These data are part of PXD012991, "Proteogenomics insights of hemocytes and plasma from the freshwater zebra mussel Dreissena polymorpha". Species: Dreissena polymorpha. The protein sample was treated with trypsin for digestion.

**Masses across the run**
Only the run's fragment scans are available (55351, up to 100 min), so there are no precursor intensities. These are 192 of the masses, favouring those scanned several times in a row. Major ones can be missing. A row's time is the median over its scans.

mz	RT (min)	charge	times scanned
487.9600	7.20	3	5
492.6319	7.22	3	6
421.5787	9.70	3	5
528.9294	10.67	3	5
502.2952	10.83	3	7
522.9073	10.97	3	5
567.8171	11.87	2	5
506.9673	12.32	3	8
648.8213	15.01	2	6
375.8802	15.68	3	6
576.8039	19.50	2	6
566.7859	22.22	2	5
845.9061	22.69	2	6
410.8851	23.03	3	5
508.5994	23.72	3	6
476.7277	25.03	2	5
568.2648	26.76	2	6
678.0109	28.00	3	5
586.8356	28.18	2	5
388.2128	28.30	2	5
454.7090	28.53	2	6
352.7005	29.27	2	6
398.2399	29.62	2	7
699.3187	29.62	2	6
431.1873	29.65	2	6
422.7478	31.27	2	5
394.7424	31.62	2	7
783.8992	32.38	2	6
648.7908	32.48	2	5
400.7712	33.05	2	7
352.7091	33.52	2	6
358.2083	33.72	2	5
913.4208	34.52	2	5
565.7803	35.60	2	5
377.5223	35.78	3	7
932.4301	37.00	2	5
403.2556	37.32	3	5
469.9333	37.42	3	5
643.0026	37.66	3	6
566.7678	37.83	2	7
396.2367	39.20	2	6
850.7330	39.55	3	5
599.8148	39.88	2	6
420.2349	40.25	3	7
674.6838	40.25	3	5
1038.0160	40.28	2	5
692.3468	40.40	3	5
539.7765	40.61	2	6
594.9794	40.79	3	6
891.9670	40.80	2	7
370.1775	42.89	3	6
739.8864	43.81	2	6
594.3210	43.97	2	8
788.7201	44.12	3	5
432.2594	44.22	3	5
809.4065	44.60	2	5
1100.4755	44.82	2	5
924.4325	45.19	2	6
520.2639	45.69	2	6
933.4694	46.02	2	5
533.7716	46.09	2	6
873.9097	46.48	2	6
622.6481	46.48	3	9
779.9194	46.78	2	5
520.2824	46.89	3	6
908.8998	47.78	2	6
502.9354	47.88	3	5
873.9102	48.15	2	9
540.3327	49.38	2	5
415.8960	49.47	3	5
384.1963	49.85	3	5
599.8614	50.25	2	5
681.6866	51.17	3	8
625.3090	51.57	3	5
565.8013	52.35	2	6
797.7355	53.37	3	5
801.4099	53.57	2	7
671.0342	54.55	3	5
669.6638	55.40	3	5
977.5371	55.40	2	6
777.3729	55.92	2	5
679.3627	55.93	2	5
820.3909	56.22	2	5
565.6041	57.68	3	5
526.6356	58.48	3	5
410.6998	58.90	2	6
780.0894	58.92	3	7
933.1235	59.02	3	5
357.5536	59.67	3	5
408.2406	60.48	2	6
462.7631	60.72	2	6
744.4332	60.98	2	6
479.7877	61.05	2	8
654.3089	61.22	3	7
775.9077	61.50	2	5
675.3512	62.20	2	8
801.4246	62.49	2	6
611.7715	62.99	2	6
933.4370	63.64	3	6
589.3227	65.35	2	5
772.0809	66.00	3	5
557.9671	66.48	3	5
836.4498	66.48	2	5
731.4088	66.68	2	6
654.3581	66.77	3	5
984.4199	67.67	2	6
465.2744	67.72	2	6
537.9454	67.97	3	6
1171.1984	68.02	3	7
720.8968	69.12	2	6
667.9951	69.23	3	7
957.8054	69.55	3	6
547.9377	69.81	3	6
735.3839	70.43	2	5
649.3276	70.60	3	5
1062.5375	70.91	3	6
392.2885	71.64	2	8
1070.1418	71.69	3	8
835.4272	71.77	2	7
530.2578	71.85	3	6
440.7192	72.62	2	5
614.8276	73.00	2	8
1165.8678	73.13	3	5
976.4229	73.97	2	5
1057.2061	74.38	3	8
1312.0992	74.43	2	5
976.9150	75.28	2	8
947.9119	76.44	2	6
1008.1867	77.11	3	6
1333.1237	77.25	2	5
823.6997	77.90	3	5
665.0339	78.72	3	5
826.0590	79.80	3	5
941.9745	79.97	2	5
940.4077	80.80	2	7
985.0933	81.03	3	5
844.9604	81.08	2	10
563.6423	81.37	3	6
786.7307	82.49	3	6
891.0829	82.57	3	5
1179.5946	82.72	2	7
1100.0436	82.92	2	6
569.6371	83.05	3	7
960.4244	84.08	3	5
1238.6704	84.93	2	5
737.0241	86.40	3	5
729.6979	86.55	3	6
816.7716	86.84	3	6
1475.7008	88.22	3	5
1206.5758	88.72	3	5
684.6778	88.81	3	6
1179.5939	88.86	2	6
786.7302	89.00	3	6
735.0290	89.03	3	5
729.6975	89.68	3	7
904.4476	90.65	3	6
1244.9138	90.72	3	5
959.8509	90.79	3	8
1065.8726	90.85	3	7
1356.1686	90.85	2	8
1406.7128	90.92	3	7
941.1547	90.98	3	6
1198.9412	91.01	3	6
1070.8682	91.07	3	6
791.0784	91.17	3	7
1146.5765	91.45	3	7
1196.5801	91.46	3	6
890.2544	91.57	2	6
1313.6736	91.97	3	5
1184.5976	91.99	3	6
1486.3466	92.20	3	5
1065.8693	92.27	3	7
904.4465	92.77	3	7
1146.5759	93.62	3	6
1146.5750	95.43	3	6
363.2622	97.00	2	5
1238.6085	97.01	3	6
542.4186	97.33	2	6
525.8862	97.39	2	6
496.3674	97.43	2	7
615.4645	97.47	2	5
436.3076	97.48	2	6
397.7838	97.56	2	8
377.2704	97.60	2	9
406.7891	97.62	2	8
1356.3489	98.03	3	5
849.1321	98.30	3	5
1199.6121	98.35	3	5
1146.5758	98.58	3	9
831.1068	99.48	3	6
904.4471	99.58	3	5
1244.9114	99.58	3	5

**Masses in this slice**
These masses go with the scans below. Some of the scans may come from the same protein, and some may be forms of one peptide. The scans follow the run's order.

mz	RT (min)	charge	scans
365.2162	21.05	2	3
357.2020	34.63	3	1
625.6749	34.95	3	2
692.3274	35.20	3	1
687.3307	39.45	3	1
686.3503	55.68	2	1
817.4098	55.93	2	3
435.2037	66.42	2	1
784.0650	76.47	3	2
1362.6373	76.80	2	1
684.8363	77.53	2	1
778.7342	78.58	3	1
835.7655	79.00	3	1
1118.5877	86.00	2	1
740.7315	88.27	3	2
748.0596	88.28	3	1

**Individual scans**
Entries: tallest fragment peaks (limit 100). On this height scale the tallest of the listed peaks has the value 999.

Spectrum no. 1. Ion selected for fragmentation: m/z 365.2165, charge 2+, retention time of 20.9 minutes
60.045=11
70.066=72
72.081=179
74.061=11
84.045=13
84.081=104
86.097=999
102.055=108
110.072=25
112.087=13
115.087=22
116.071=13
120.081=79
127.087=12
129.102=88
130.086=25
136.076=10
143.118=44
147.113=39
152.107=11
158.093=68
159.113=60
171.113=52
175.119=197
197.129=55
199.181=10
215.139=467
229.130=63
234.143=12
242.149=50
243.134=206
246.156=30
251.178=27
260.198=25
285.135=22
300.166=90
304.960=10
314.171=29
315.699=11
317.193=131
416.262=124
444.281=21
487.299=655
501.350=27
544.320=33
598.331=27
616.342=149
Leading candidate: LEAVAAR [near certain, 99%]
Peaks accounted for:
ion	m/z
imm V	72.08
imm E-18	84.05
imm L/I	86.10
imm E	102.06
imm R-17	112.09
AV-28 internal	143.12
y1-17	158.09
AV internal	171.11
y1	175.12
a2	215.14
y2-17	229.13
AVA internal	242.15
b2	243.13
y2	246.16
y3-17	300.17
b3	314.17
y3	317.19
y4	416.26
y5	487.30
y6-18	598.33
y6	616.34

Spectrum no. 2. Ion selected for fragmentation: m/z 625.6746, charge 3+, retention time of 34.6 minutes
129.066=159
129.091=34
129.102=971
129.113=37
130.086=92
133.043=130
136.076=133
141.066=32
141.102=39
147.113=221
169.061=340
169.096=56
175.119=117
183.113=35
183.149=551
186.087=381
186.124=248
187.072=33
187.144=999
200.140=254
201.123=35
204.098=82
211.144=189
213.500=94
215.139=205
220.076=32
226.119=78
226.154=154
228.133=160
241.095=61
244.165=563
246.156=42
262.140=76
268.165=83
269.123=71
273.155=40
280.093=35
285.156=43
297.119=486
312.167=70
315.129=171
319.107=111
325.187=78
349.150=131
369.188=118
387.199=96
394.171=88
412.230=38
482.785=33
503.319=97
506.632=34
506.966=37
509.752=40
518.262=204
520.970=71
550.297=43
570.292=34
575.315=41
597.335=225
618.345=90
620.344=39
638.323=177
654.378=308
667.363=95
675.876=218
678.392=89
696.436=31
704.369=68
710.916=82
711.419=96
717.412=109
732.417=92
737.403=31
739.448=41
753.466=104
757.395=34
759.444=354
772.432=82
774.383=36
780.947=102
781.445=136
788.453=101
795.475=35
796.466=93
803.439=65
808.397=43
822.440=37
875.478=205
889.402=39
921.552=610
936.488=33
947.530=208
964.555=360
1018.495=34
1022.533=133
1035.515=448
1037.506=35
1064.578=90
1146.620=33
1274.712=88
Leading candidate: no reliable match

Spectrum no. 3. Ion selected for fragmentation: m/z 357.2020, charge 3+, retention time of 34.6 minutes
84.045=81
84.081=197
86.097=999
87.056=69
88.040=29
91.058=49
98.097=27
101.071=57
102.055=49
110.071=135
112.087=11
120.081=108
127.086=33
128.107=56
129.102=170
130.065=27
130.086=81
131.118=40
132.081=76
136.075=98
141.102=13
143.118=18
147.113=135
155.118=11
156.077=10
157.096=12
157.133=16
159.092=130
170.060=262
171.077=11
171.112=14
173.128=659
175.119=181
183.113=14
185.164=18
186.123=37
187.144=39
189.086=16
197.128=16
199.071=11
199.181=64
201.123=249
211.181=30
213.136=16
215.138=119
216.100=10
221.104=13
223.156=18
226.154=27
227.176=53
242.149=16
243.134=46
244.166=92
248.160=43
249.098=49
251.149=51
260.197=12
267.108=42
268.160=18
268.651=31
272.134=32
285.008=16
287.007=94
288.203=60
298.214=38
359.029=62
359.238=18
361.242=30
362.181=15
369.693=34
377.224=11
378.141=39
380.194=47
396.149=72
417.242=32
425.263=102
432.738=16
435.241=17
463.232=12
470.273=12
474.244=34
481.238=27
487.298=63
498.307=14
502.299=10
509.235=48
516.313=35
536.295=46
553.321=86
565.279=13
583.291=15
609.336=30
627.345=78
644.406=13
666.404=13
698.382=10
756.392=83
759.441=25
Leading candidate: SLLEEHITK [near certain, 99%]
Peaks accounted for:
ion	m/z
imm E-18	84.05
imm K-17	84.08
imm L/I	86.10
imm E	102.06
imm H	110.07
y1-18	129.10
y1-17	130.09
y1	147.11
a2	173.13
b2-18	183.11
IT-28 internal	187.14
IT-18 internal	197.13
LL-28 internal	199.18
b2	201.12
IT internal	215.14
HI-28 internal	223.16
LL internal	227.18
LE internal	243.13
y2	248.16
EH-18 internal	249.10
HI internal	251.15
EH internal	267.11
y3	361.24
EHI-18 internal	362.18
y6-18^2	369.69
EEH-18 internal	378.14
EHI internal	380.19
EEH internal	396.15
y7^2	435.24
EHIT internal	481.24
y4	498.31
LEEH internal	509.24
y5-18	609.34
y5	627.35
y6	756.39

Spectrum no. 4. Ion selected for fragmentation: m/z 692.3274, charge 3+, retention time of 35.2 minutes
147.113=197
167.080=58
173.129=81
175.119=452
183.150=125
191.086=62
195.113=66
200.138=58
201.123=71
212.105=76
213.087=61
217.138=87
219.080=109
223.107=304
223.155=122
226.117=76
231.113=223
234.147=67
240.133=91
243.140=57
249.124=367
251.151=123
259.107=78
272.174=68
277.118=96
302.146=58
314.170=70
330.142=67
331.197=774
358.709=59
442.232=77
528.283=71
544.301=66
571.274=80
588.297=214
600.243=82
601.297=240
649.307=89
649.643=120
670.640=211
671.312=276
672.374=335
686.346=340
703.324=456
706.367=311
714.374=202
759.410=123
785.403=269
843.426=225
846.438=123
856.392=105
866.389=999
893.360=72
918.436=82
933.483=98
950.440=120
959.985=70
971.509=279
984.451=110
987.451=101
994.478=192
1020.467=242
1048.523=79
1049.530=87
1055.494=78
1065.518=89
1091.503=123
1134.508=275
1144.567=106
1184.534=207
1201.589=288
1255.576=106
Leading candidate: M[Oxidation]ADC[Carbamidomethyl]GIPIGPNSSSPANSKR [very likely, 90%]
Peaks accounted for:
ion	m/z
y1	175.12
a2	191.09
b2	219.08
b6-64	600.24
y12^2	601.30
y6	672.37
y14^2	706.37
y7	759.41
y8	846.44
y9	933.48
y11	1144.57
y12	1201.59

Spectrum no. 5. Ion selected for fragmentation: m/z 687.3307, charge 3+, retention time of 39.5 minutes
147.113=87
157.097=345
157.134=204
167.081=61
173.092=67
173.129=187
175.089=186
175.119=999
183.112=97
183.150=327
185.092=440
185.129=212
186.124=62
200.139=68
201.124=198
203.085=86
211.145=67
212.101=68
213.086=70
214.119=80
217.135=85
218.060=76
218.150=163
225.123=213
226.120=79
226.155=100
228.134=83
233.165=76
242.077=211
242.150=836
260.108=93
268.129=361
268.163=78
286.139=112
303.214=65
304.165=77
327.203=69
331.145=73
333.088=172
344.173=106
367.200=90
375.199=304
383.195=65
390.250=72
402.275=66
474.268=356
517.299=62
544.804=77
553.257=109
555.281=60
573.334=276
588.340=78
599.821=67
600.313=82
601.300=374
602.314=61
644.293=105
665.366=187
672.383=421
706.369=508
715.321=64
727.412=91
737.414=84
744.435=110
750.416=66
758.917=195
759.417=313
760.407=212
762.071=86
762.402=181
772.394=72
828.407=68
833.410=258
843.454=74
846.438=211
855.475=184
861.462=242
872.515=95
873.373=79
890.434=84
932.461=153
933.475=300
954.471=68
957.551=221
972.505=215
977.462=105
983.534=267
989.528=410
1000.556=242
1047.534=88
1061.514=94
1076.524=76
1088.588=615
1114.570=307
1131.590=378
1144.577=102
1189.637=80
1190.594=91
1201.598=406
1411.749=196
Leading candidate: MADC[Carbamidomethyl]GIPIGPNSSSPANSKR selected as M+1 [near certain, 99%]
Peaks accounted for:
ion	m/z
a2	175.09
y1	175.12
b2	203.09
y2	303.21
C[Carbamidomethyl]GI internal	331.15
DC[Carbamidomethyl]G internal	333.09
y3	390.25
y12^2	601.30
y6	672.38
y14^2	706.37
y7	759.42
y8	846.44
y9	933.48
y10	1047.53
y11	1144.58
y12	1201.60
y14	1411.75

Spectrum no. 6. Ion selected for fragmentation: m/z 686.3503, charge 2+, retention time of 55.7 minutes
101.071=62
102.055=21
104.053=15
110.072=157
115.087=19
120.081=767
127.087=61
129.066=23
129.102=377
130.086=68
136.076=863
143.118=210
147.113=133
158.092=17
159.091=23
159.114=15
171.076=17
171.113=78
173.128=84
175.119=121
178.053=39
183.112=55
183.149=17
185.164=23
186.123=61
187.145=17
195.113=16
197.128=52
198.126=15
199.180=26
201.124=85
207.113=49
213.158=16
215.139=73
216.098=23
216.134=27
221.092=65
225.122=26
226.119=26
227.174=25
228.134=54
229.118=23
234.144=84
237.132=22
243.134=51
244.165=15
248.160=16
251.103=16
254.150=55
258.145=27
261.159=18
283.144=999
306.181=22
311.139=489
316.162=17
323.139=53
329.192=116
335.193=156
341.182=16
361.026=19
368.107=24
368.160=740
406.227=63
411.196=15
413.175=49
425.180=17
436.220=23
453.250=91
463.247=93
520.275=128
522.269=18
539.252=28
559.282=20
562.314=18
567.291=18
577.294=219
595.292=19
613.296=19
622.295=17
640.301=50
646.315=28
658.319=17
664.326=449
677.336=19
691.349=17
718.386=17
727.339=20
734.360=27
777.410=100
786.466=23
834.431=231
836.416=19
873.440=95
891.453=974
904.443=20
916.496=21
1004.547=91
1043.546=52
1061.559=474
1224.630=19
Leading candidate: FYGIGGLSGGGATSK [near certain, 99%]
Peaks accounted for:
ion	m/z
GA-28 internal	101.07
imm F	120.08
GA internal	129.07
y1-18	129.10
y1-17	130.09
imm Y	136.08
GI-28 internal	143.12
y1	147.11
GI internal	171.11
LS-28 internal	173.13
LS-18 internal	183.11
LS internal	201.12
y2-18	216.13
YG internal	221.09
GIG internal	228.13
y2	234.14
GLS internal	258.15
a2	283.14
b2	311.14
y3	335.19
b3	368.16
y4	406.23
y5	463.25
y6	520.28
y7-18	559.28
a6	567.29
y7	577.29
b6	595.29
y8-18	646.32
y8	664.33
y9	777.41
y10	834.43
y11-18	873.44
y11	891.45
y13-18	1043.55
y13	1061.56
y14	1224.63

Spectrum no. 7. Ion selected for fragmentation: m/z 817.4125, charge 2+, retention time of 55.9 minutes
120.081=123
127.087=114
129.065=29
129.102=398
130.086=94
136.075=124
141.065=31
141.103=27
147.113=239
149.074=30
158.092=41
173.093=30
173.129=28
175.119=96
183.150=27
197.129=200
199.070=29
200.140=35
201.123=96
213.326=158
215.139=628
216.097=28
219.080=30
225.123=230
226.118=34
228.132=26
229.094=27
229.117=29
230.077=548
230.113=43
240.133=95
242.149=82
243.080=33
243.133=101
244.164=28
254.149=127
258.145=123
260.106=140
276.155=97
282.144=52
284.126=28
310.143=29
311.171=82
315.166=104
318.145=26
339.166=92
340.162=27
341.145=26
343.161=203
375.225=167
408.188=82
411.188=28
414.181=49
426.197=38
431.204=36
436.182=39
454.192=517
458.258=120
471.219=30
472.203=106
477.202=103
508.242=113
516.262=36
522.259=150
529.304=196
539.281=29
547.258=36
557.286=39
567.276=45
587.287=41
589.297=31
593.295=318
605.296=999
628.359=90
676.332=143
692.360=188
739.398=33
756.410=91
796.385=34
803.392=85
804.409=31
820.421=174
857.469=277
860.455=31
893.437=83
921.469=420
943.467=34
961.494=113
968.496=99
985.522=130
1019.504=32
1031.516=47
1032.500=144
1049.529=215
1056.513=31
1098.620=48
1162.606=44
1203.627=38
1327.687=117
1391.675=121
Leading candidate: ELGGDLQTQVAM[Oxidation]VEK [near certain, 99%]
Peaks accounted for:
ion	m/z
y1-18	129.10
y1-17	130.09
y1	147.11
a2	215.14
b2-18	225.12
LGG internal	228.13
GGD internal	230.08
b2	243.13
y2-18	258.15
y2	276.16
b3-18	282.14
VAM[Oxidation] internal	318.15
b4-18	339.17
LGGD internal	343.16
y3	375.23
b5-18	454.19
y4-64	458.26
b5	472.20
y9-18^2	516.26
y4	522.26
b6-18	567.28
y5	593.30
y6	692.36
b8-18	796.39
y7-17	803.39
y7	820.42
y8-64	857.47
y8	921.47
y9-18	1031.52
y9-17	1032.50
y9	1049.53
y10-64	1098.62
y10	1162.61
y13-64	1327.69
y13	1391.68

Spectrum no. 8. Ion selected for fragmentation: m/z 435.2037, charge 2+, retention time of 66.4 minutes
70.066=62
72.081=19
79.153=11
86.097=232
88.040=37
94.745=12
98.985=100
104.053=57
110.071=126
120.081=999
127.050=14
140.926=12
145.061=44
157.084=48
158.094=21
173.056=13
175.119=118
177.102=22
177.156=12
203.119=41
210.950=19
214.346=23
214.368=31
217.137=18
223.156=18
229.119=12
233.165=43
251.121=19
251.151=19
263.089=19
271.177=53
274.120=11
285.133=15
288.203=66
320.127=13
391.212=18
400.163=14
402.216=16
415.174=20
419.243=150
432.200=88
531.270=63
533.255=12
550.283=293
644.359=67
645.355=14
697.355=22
Leading candidate: DGFMMLR [near certain, 99%]
Peaks accounted for:
ion	m/z
imm L/I	86.10
a1	88.04
imm M	104.05
imm F	120.08
a2	145.06
y1-17	158.09
b2	173.06
y1	175.12
MM internal	263.09
y2-17	271.18
y2	288.20
b3	320.13
y3-17	402.22
y3	419.24
y4-17	533.26
y4	550.28
y5	697.36

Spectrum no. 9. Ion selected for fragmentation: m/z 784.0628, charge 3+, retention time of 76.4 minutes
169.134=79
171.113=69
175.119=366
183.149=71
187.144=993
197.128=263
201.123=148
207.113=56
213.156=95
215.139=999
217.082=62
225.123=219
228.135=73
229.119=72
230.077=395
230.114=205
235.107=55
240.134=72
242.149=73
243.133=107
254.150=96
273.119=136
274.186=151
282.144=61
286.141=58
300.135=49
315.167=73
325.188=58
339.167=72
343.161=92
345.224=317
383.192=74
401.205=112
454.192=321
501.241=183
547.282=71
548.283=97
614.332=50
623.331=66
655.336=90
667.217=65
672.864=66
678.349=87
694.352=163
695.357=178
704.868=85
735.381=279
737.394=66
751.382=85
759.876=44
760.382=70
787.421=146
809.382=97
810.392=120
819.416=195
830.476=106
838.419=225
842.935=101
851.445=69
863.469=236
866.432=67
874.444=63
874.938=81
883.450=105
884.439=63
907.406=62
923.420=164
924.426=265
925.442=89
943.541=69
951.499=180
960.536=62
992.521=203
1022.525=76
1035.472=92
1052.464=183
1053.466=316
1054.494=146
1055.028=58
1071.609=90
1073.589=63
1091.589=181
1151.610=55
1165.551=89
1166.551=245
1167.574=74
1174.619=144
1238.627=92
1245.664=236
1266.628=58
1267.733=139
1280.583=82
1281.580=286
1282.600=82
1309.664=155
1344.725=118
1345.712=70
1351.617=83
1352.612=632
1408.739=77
Relative to scan 7, the neutral mass is about 716.36 Da heavier. Recurring here: scan 7's b2. Moved by the same mass: that scan's y1 to 863.47 (y7 here), y2 to 992.52 (y8 here), y3 to 1091.59 (y9 here), y4 to 1238.63 (y10 here), y5 to 1309.66 (y11 here).
Leading candidate: ELGGDLQTQVAM[Oxidation]VEKGFQEVR [near certain, 99%]
Peaks accounted for:
ion	m/z
y1	175.12
a2	215.14
b2-18	225.12
LGG internal	228.14
GGD internal	230.08
b2	243.13
y2	274.19
b3-18	282.14
GDL internal	286.14
EKG internal	315.17
b4-18	339.17
LGGD internal	343.16
b5-18	454.19
y11-64^2	623.33
y11^2	655.34
y12-64^2	672.86
y5	678.35
y12^2	704.87
y6	735.38
y13-18^2	759.88
y13-17^2	760.38
y14-64^2	787.42
y14^2	819.42
y15-64^2	851.45
y7	863.47
y15-18^2	874.44
y15-17^2	874.94
y15^2	883.45
b9-18	924.43
b9-17	925.44
y8	992.52
y9-18	1073.59
y9	1091.59
y10-64	1174.62
y10	1238.63
y11-64	1245.66
y11	1309.66
y12-64	1344.73
y12	1408.74

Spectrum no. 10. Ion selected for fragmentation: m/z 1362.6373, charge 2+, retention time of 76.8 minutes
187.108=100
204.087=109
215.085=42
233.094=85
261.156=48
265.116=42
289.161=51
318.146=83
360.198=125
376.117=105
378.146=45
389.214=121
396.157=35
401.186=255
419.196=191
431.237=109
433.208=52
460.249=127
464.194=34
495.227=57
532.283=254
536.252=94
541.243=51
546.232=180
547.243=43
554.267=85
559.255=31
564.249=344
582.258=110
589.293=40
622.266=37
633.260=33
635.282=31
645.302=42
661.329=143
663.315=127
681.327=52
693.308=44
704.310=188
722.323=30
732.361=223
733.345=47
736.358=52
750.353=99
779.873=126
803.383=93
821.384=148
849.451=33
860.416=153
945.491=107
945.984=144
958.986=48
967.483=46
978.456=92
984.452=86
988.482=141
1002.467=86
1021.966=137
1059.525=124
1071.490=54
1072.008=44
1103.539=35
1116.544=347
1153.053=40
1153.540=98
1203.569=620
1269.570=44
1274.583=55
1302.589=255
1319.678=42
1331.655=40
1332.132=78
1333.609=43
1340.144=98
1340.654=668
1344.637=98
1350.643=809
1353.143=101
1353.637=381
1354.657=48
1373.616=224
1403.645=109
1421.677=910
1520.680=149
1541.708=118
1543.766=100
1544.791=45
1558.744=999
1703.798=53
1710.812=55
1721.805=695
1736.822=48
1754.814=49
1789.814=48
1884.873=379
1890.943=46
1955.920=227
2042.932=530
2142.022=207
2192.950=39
Leading candidate: no peptide assigned
Some peaks fit a peptide that may have been co-isolated: SVMTYVSAYYHAFSGAQQAETAANR, charge 2, m/z 1362.13; its peaks: b2 187.11, y2 289.16, b3 318.15, y3 360.20, b4 419.20, y4 431.24, y5 532.28, b5 582.26, y6 661.33, b6 681.33, y7 732.36, y8 860.42, y9 988.48, b9 1002.47, y10 1059.53, y11 1116.54, y12 1203.57, b11 1302.59, y13 1350.64, b12 1373.62, y14 1421.68, b13 1520.68, y15 1558.74, y16 1721.81, y17 1884.87, y19 2042.93

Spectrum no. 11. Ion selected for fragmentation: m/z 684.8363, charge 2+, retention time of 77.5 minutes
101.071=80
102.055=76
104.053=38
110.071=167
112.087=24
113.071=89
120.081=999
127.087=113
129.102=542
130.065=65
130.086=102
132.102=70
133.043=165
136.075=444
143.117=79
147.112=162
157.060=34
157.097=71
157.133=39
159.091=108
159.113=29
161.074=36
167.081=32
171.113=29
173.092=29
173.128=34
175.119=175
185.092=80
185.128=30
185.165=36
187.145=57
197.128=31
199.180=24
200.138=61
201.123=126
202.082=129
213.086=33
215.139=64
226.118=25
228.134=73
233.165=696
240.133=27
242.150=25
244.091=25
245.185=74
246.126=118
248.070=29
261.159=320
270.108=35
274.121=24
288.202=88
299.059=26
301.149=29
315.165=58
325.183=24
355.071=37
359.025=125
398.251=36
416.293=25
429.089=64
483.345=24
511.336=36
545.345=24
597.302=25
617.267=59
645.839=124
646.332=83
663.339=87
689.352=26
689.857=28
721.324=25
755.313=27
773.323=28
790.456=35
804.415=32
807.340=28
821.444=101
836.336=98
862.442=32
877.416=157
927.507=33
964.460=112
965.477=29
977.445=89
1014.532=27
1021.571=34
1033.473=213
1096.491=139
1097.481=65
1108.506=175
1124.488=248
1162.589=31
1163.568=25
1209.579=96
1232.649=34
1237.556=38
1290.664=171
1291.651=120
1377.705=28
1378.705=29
Leading candidate: FLMDRVDSC[Carbamidomethyl]LL [near certain, 99%]
Peaks accounted for:
ion	m/z
imm M	104.05
imm R-17	112.09
imm F	120.08
y1	132.10
imm C(cam)	133.04
a2	233.17
y2	245.19
b2	261.16
b5	663.34
y7	862.44
b7	877.42
b8	964.46
a9	1096.49
y9	1108.51
b9	1124.49
a10	1209.58
b10	1237.56

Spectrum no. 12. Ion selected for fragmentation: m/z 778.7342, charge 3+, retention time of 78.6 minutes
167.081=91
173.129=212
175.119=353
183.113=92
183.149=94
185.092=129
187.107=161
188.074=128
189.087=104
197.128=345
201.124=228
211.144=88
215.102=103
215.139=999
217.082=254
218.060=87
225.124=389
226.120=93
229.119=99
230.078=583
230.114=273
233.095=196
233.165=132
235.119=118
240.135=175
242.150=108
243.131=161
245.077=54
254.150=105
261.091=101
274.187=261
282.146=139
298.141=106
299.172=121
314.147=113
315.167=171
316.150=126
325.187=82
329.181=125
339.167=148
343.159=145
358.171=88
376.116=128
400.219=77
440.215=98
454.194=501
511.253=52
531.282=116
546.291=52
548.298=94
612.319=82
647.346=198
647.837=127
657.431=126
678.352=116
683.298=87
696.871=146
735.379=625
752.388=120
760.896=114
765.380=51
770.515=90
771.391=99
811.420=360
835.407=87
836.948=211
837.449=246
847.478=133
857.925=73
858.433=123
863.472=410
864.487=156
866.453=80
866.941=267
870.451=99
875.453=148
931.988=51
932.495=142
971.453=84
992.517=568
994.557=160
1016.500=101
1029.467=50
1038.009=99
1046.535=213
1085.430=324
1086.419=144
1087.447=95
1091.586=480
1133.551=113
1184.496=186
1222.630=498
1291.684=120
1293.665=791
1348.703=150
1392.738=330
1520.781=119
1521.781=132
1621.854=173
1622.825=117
Relative to scan 9, the neutral mass is about 15.99 Da lighter. The peaks in common include that scan's b2, y1, y2, y5, y6, y7, y8 and y9. Moved by the same mass, divided by the ion's charge: that scan's y10 to 1222.63, y11 to 1293.67, y11^2 to 647.35, y12 to 1392.74, y12^2 to 696.87.
Leading candidate: ELGGDLQTQVAMVEKGFQEVR [near certain, 99%]
Peaks accounted for:
ion	m/z
y1	175.12
DL-28 internal	201.12
a2	215.14
b2-18	225.12
DL internal	229.12
GGD internal	230.08
QT internal	230.11
LQ internal	242.15
b2	243.13
y2	274.19
b3-18	282.15
QVA internal	299.17
EKG internal	315.17
TQV internal	329.18
b4-18	339.17
LGGD internal	343.16
QTQ internal	358.17
TQVA internal	400.22
b5-18	454.19
y4	531.28
y9^2	546.29
y11^2	647.35
y5	678.35
y12^2	696.87
y6	735.38
y13-17^2	752.39
y13^2	760.90
y14^2	811.42
y7	863.47
y15-18^2	866.45
y15-17^2	866.94
y15^2	875.45
y16^2	931.99
y8	992.52
y19-17^2	1038.01
y19^2	1046.54
y9	1091.59
y10	1222.63
y11	1293.67
y12	1392.74
y13	1520.78
y13 13C	1521.78
y14	1621.85

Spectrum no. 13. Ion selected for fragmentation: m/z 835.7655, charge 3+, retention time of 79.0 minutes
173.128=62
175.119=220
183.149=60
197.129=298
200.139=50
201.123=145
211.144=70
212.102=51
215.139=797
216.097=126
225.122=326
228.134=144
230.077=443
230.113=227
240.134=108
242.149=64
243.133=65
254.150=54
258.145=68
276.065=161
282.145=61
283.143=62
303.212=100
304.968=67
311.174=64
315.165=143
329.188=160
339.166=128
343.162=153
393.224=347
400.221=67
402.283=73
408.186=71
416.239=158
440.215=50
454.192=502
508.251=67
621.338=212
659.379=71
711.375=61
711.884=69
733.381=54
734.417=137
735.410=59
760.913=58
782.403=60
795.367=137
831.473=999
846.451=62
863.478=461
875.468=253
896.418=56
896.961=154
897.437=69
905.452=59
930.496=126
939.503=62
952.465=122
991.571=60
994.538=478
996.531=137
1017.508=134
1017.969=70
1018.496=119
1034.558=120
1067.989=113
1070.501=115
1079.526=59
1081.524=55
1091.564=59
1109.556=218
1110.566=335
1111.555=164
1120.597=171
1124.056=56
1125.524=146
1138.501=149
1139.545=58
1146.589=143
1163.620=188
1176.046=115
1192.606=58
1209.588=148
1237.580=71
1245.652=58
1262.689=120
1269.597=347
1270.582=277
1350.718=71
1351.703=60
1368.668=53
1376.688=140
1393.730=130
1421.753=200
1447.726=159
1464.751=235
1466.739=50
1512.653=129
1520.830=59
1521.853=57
Leading candidate: unknown

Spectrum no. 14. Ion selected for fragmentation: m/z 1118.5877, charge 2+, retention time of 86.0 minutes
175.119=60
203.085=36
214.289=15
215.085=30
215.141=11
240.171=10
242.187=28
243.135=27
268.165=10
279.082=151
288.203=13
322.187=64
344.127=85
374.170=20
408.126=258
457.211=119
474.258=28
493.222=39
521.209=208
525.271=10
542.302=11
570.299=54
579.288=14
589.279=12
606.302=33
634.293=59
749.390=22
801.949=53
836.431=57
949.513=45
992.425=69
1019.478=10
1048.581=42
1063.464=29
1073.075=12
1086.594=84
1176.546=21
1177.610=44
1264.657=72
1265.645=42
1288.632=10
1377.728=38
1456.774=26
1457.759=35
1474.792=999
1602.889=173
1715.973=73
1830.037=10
Leading candidate: M[Oxidation]MELLKPLSEVISGIQEFR [toss-up, 60%] or MM[Oxidation]ELLKPLSEVISGIQEFR [long shot, 35%]
The site of the modification is ambiguous.
Peaks accounted for, taking the likeliest candidate:
ion	m/z
y1	175.12
b2-64	215.09
EL-28 internal	215.14
LK internal	242.19
EL internal	243.14
b2	279.08
y2	322.19
b3-64	344.13
b3	408.13
b4-64	457.21
b4	521.21
b5-64	570.30
y4	579.29
a5	606.30
b5	634.29
y6	749.39
y14^2	801.95
y7	836.43
y8	949.51
y9	1048.58
p-64^2	1086.59
y10	1177.61
y11	1264.66
y12	1377.73
y13-18	1456.77
y13-17	1457.76
y13	1474.79
y14	1602.89
y15	1715.97

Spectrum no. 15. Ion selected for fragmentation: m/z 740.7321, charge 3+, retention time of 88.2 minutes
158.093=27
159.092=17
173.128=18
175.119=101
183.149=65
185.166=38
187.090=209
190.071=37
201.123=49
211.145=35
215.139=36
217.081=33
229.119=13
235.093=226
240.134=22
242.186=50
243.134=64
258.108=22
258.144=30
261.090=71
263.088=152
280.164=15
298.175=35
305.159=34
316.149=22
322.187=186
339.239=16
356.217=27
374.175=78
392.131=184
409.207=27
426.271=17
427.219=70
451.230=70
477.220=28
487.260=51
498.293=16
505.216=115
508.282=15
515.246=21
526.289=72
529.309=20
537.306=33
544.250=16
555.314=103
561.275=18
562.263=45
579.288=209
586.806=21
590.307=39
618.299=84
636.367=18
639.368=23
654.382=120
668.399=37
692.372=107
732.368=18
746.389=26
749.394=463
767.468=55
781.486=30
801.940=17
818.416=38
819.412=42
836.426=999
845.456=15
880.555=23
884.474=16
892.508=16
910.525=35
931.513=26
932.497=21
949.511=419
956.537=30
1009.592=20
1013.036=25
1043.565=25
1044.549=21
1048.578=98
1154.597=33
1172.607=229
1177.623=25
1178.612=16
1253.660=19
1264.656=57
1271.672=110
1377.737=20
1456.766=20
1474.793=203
Leading candidate: MMELLKPLSEVISGIQEFR [near certain, 99%]
Peaks accounted for:
ion	m/z
y1-17	158.09
LS-28 internal	173.13
y1	175.12
PL-28 internal	183.15
LS internal	201.12
PL internal	211.15
EL-28 internal	215.14
SE internal	217.08
EV internal	229.12
a2	235.09
ISG-18 internal	240.13
LK internal	242.19
EL internal	243.13
QE internal	258.11
ISG internal	258.14
ME internal	261.09
b2	263.09
PLS-18 internal	280.16
PLS internal	298.18
y2-17	305.16
SEV internal	316.15
y2	322.19
LKP internal	339.24
ELL internal	356.22
MEL internal	374.18
b3	392.13
KPLS internal	426.27
PLSE internal	427.22
y3	451.23
a4	477.22
MELL internal	487.26
b4	505.22
PLSEV internal	526.29
y4-18	561.28
y4-17	562.26
y4	579.29
b10^2	586.81
a5	590.31
b5	618.30
PLSEVI internal	639.37
y5	692.37
y6-17	732.37
b6	746.39
y6	749.39
y14^2	801.94
y7-18	818.42
y7	836.43
y8	949.51
b8	956.54
b9	1043.57
y9	1048.58
b10-18	1154.60
b10	1172.61
y10	1177.62
b11-18	1253.66
y11	1264.66
b11	1271.67
y12	1377.74
y13	1474.79

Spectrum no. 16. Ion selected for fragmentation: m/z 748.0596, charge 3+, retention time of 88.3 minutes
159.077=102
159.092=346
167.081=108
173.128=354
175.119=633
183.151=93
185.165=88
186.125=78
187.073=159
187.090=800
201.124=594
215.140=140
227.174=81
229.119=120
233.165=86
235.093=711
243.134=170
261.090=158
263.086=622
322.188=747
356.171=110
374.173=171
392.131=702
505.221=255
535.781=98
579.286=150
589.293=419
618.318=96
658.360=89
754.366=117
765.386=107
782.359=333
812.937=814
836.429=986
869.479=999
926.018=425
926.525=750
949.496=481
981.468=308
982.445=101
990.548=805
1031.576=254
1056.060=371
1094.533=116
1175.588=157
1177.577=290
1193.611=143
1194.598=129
Compared with scan 15, this peptide measures about 21.98 Da heavier. Recurring here: that scan's b2, b3, b4, y1, y2, y4, y7 and y8. Shifted by that mass, divided by the ion's charge: that scan's b10 to 1194.60, y14^2 to 812.94.
Leading candidate: MMELLKPLSEVISGIQEFR, carrying a sodium ion in place of a proton (+21.982 Da) at an undetermined site [very likely, 90%]
Peaks accounted for:
ion	m/z
LS-28 internal	173.13
y1	175.12
LS internal	201.12
EL-28 internal	215.14
LL internal	227.17
a2	235.09
EL internal	243.13
ME internal	261.09
b2	263.09
y2	322.19
MEL internal	374.17
b3	392.13
b4	505.22
y4	579.29
b10-17^2	589.29
y14^2	812.94
y7	836.43
y15^2	869.48
y16^2	926.02
y16^2 13C	926.53
y8	949.50
y17^2	990.55
y18^2	1056.06
b10-17	1177.58
b10	1194.60

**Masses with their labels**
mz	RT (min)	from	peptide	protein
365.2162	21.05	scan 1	LEAVAAR	CAP N-terminal domain-containing protein (A0A9D3Z251)
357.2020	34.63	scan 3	SLLEEHITK	Ubiquitin carboxyl-terminal hydrolase 14 (A0A9D4CWC0)
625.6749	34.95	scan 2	unassigned	-
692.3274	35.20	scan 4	M[Oxidation]ADC[Carbamidomethyl]GIPIGPNSSSPANSKR	Uncharacterized protein (A0A9D4QM87)
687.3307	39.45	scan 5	MADC[Carbamidomethyl]GIPIGPNSSSPANSKR selected as M+1	Uncharacterized protein (A0A9D4QM87)
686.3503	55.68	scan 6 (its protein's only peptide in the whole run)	FYGIGGLSGGGATSK	galactosylceramidase (A0A9D3YXM8) (rests on one peptide)
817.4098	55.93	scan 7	ELGGDLQTQVAM[Oxidation]VEK	CAP N-terminal domain-containing protein (A0A9D3Z251)
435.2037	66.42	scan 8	DGFMMLR	Sulfotransferase domain-containing protein (A0A9D4M3L8)
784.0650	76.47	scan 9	ELGGDLQTQVAM[Oxidation]VEKGFQEVR	CAP N-terminal domain-containing protein (A0A9D3Z251)
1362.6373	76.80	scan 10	unassigned	-
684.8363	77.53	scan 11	FLMDRVDSC[Carbamidomethyl]LL	Uncharacterized protein (A0A9D4QM87)
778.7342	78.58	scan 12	ELGGDLQTQVAMVEKGFQEVR	CAP N-terminal domain-containing protein (A0A9D3Z251)
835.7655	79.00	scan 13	unassigned	-
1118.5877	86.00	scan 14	M[Oxidation]MELLKPLSEVISGIQEFR (site uncertain)	CAP N-terminal domain-containing protein (A0A9D3Z251)
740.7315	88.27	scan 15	MMELLKPLSEVISGIQEFR	CAP N-terminal domain-containing protein (A0A9D3Z251)
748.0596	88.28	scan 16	MMELLKPLSEVISGIQEFR plus a sodium ion in place of a proton (+21.982 Da), site not determined	CAP N-terminal domain-containing protein (A0A9D3Z251)

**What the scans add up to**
- Scans 1, 7, 9, 12, 14, 15 and 16: 4 peptides of CAP N-terminal domain-containing protein (DPMN_070863, A0A9D3Z251). These scans cover residues 171-177, 230-250 and 267-285 of its 519 residues.
- Scans 4, 5 and 11: 2 peptides of Uncharacterized protein (DPMN_108608, A0A9D4QM87). These scans cover residues 162-181 and 561-571 of its 571 residues.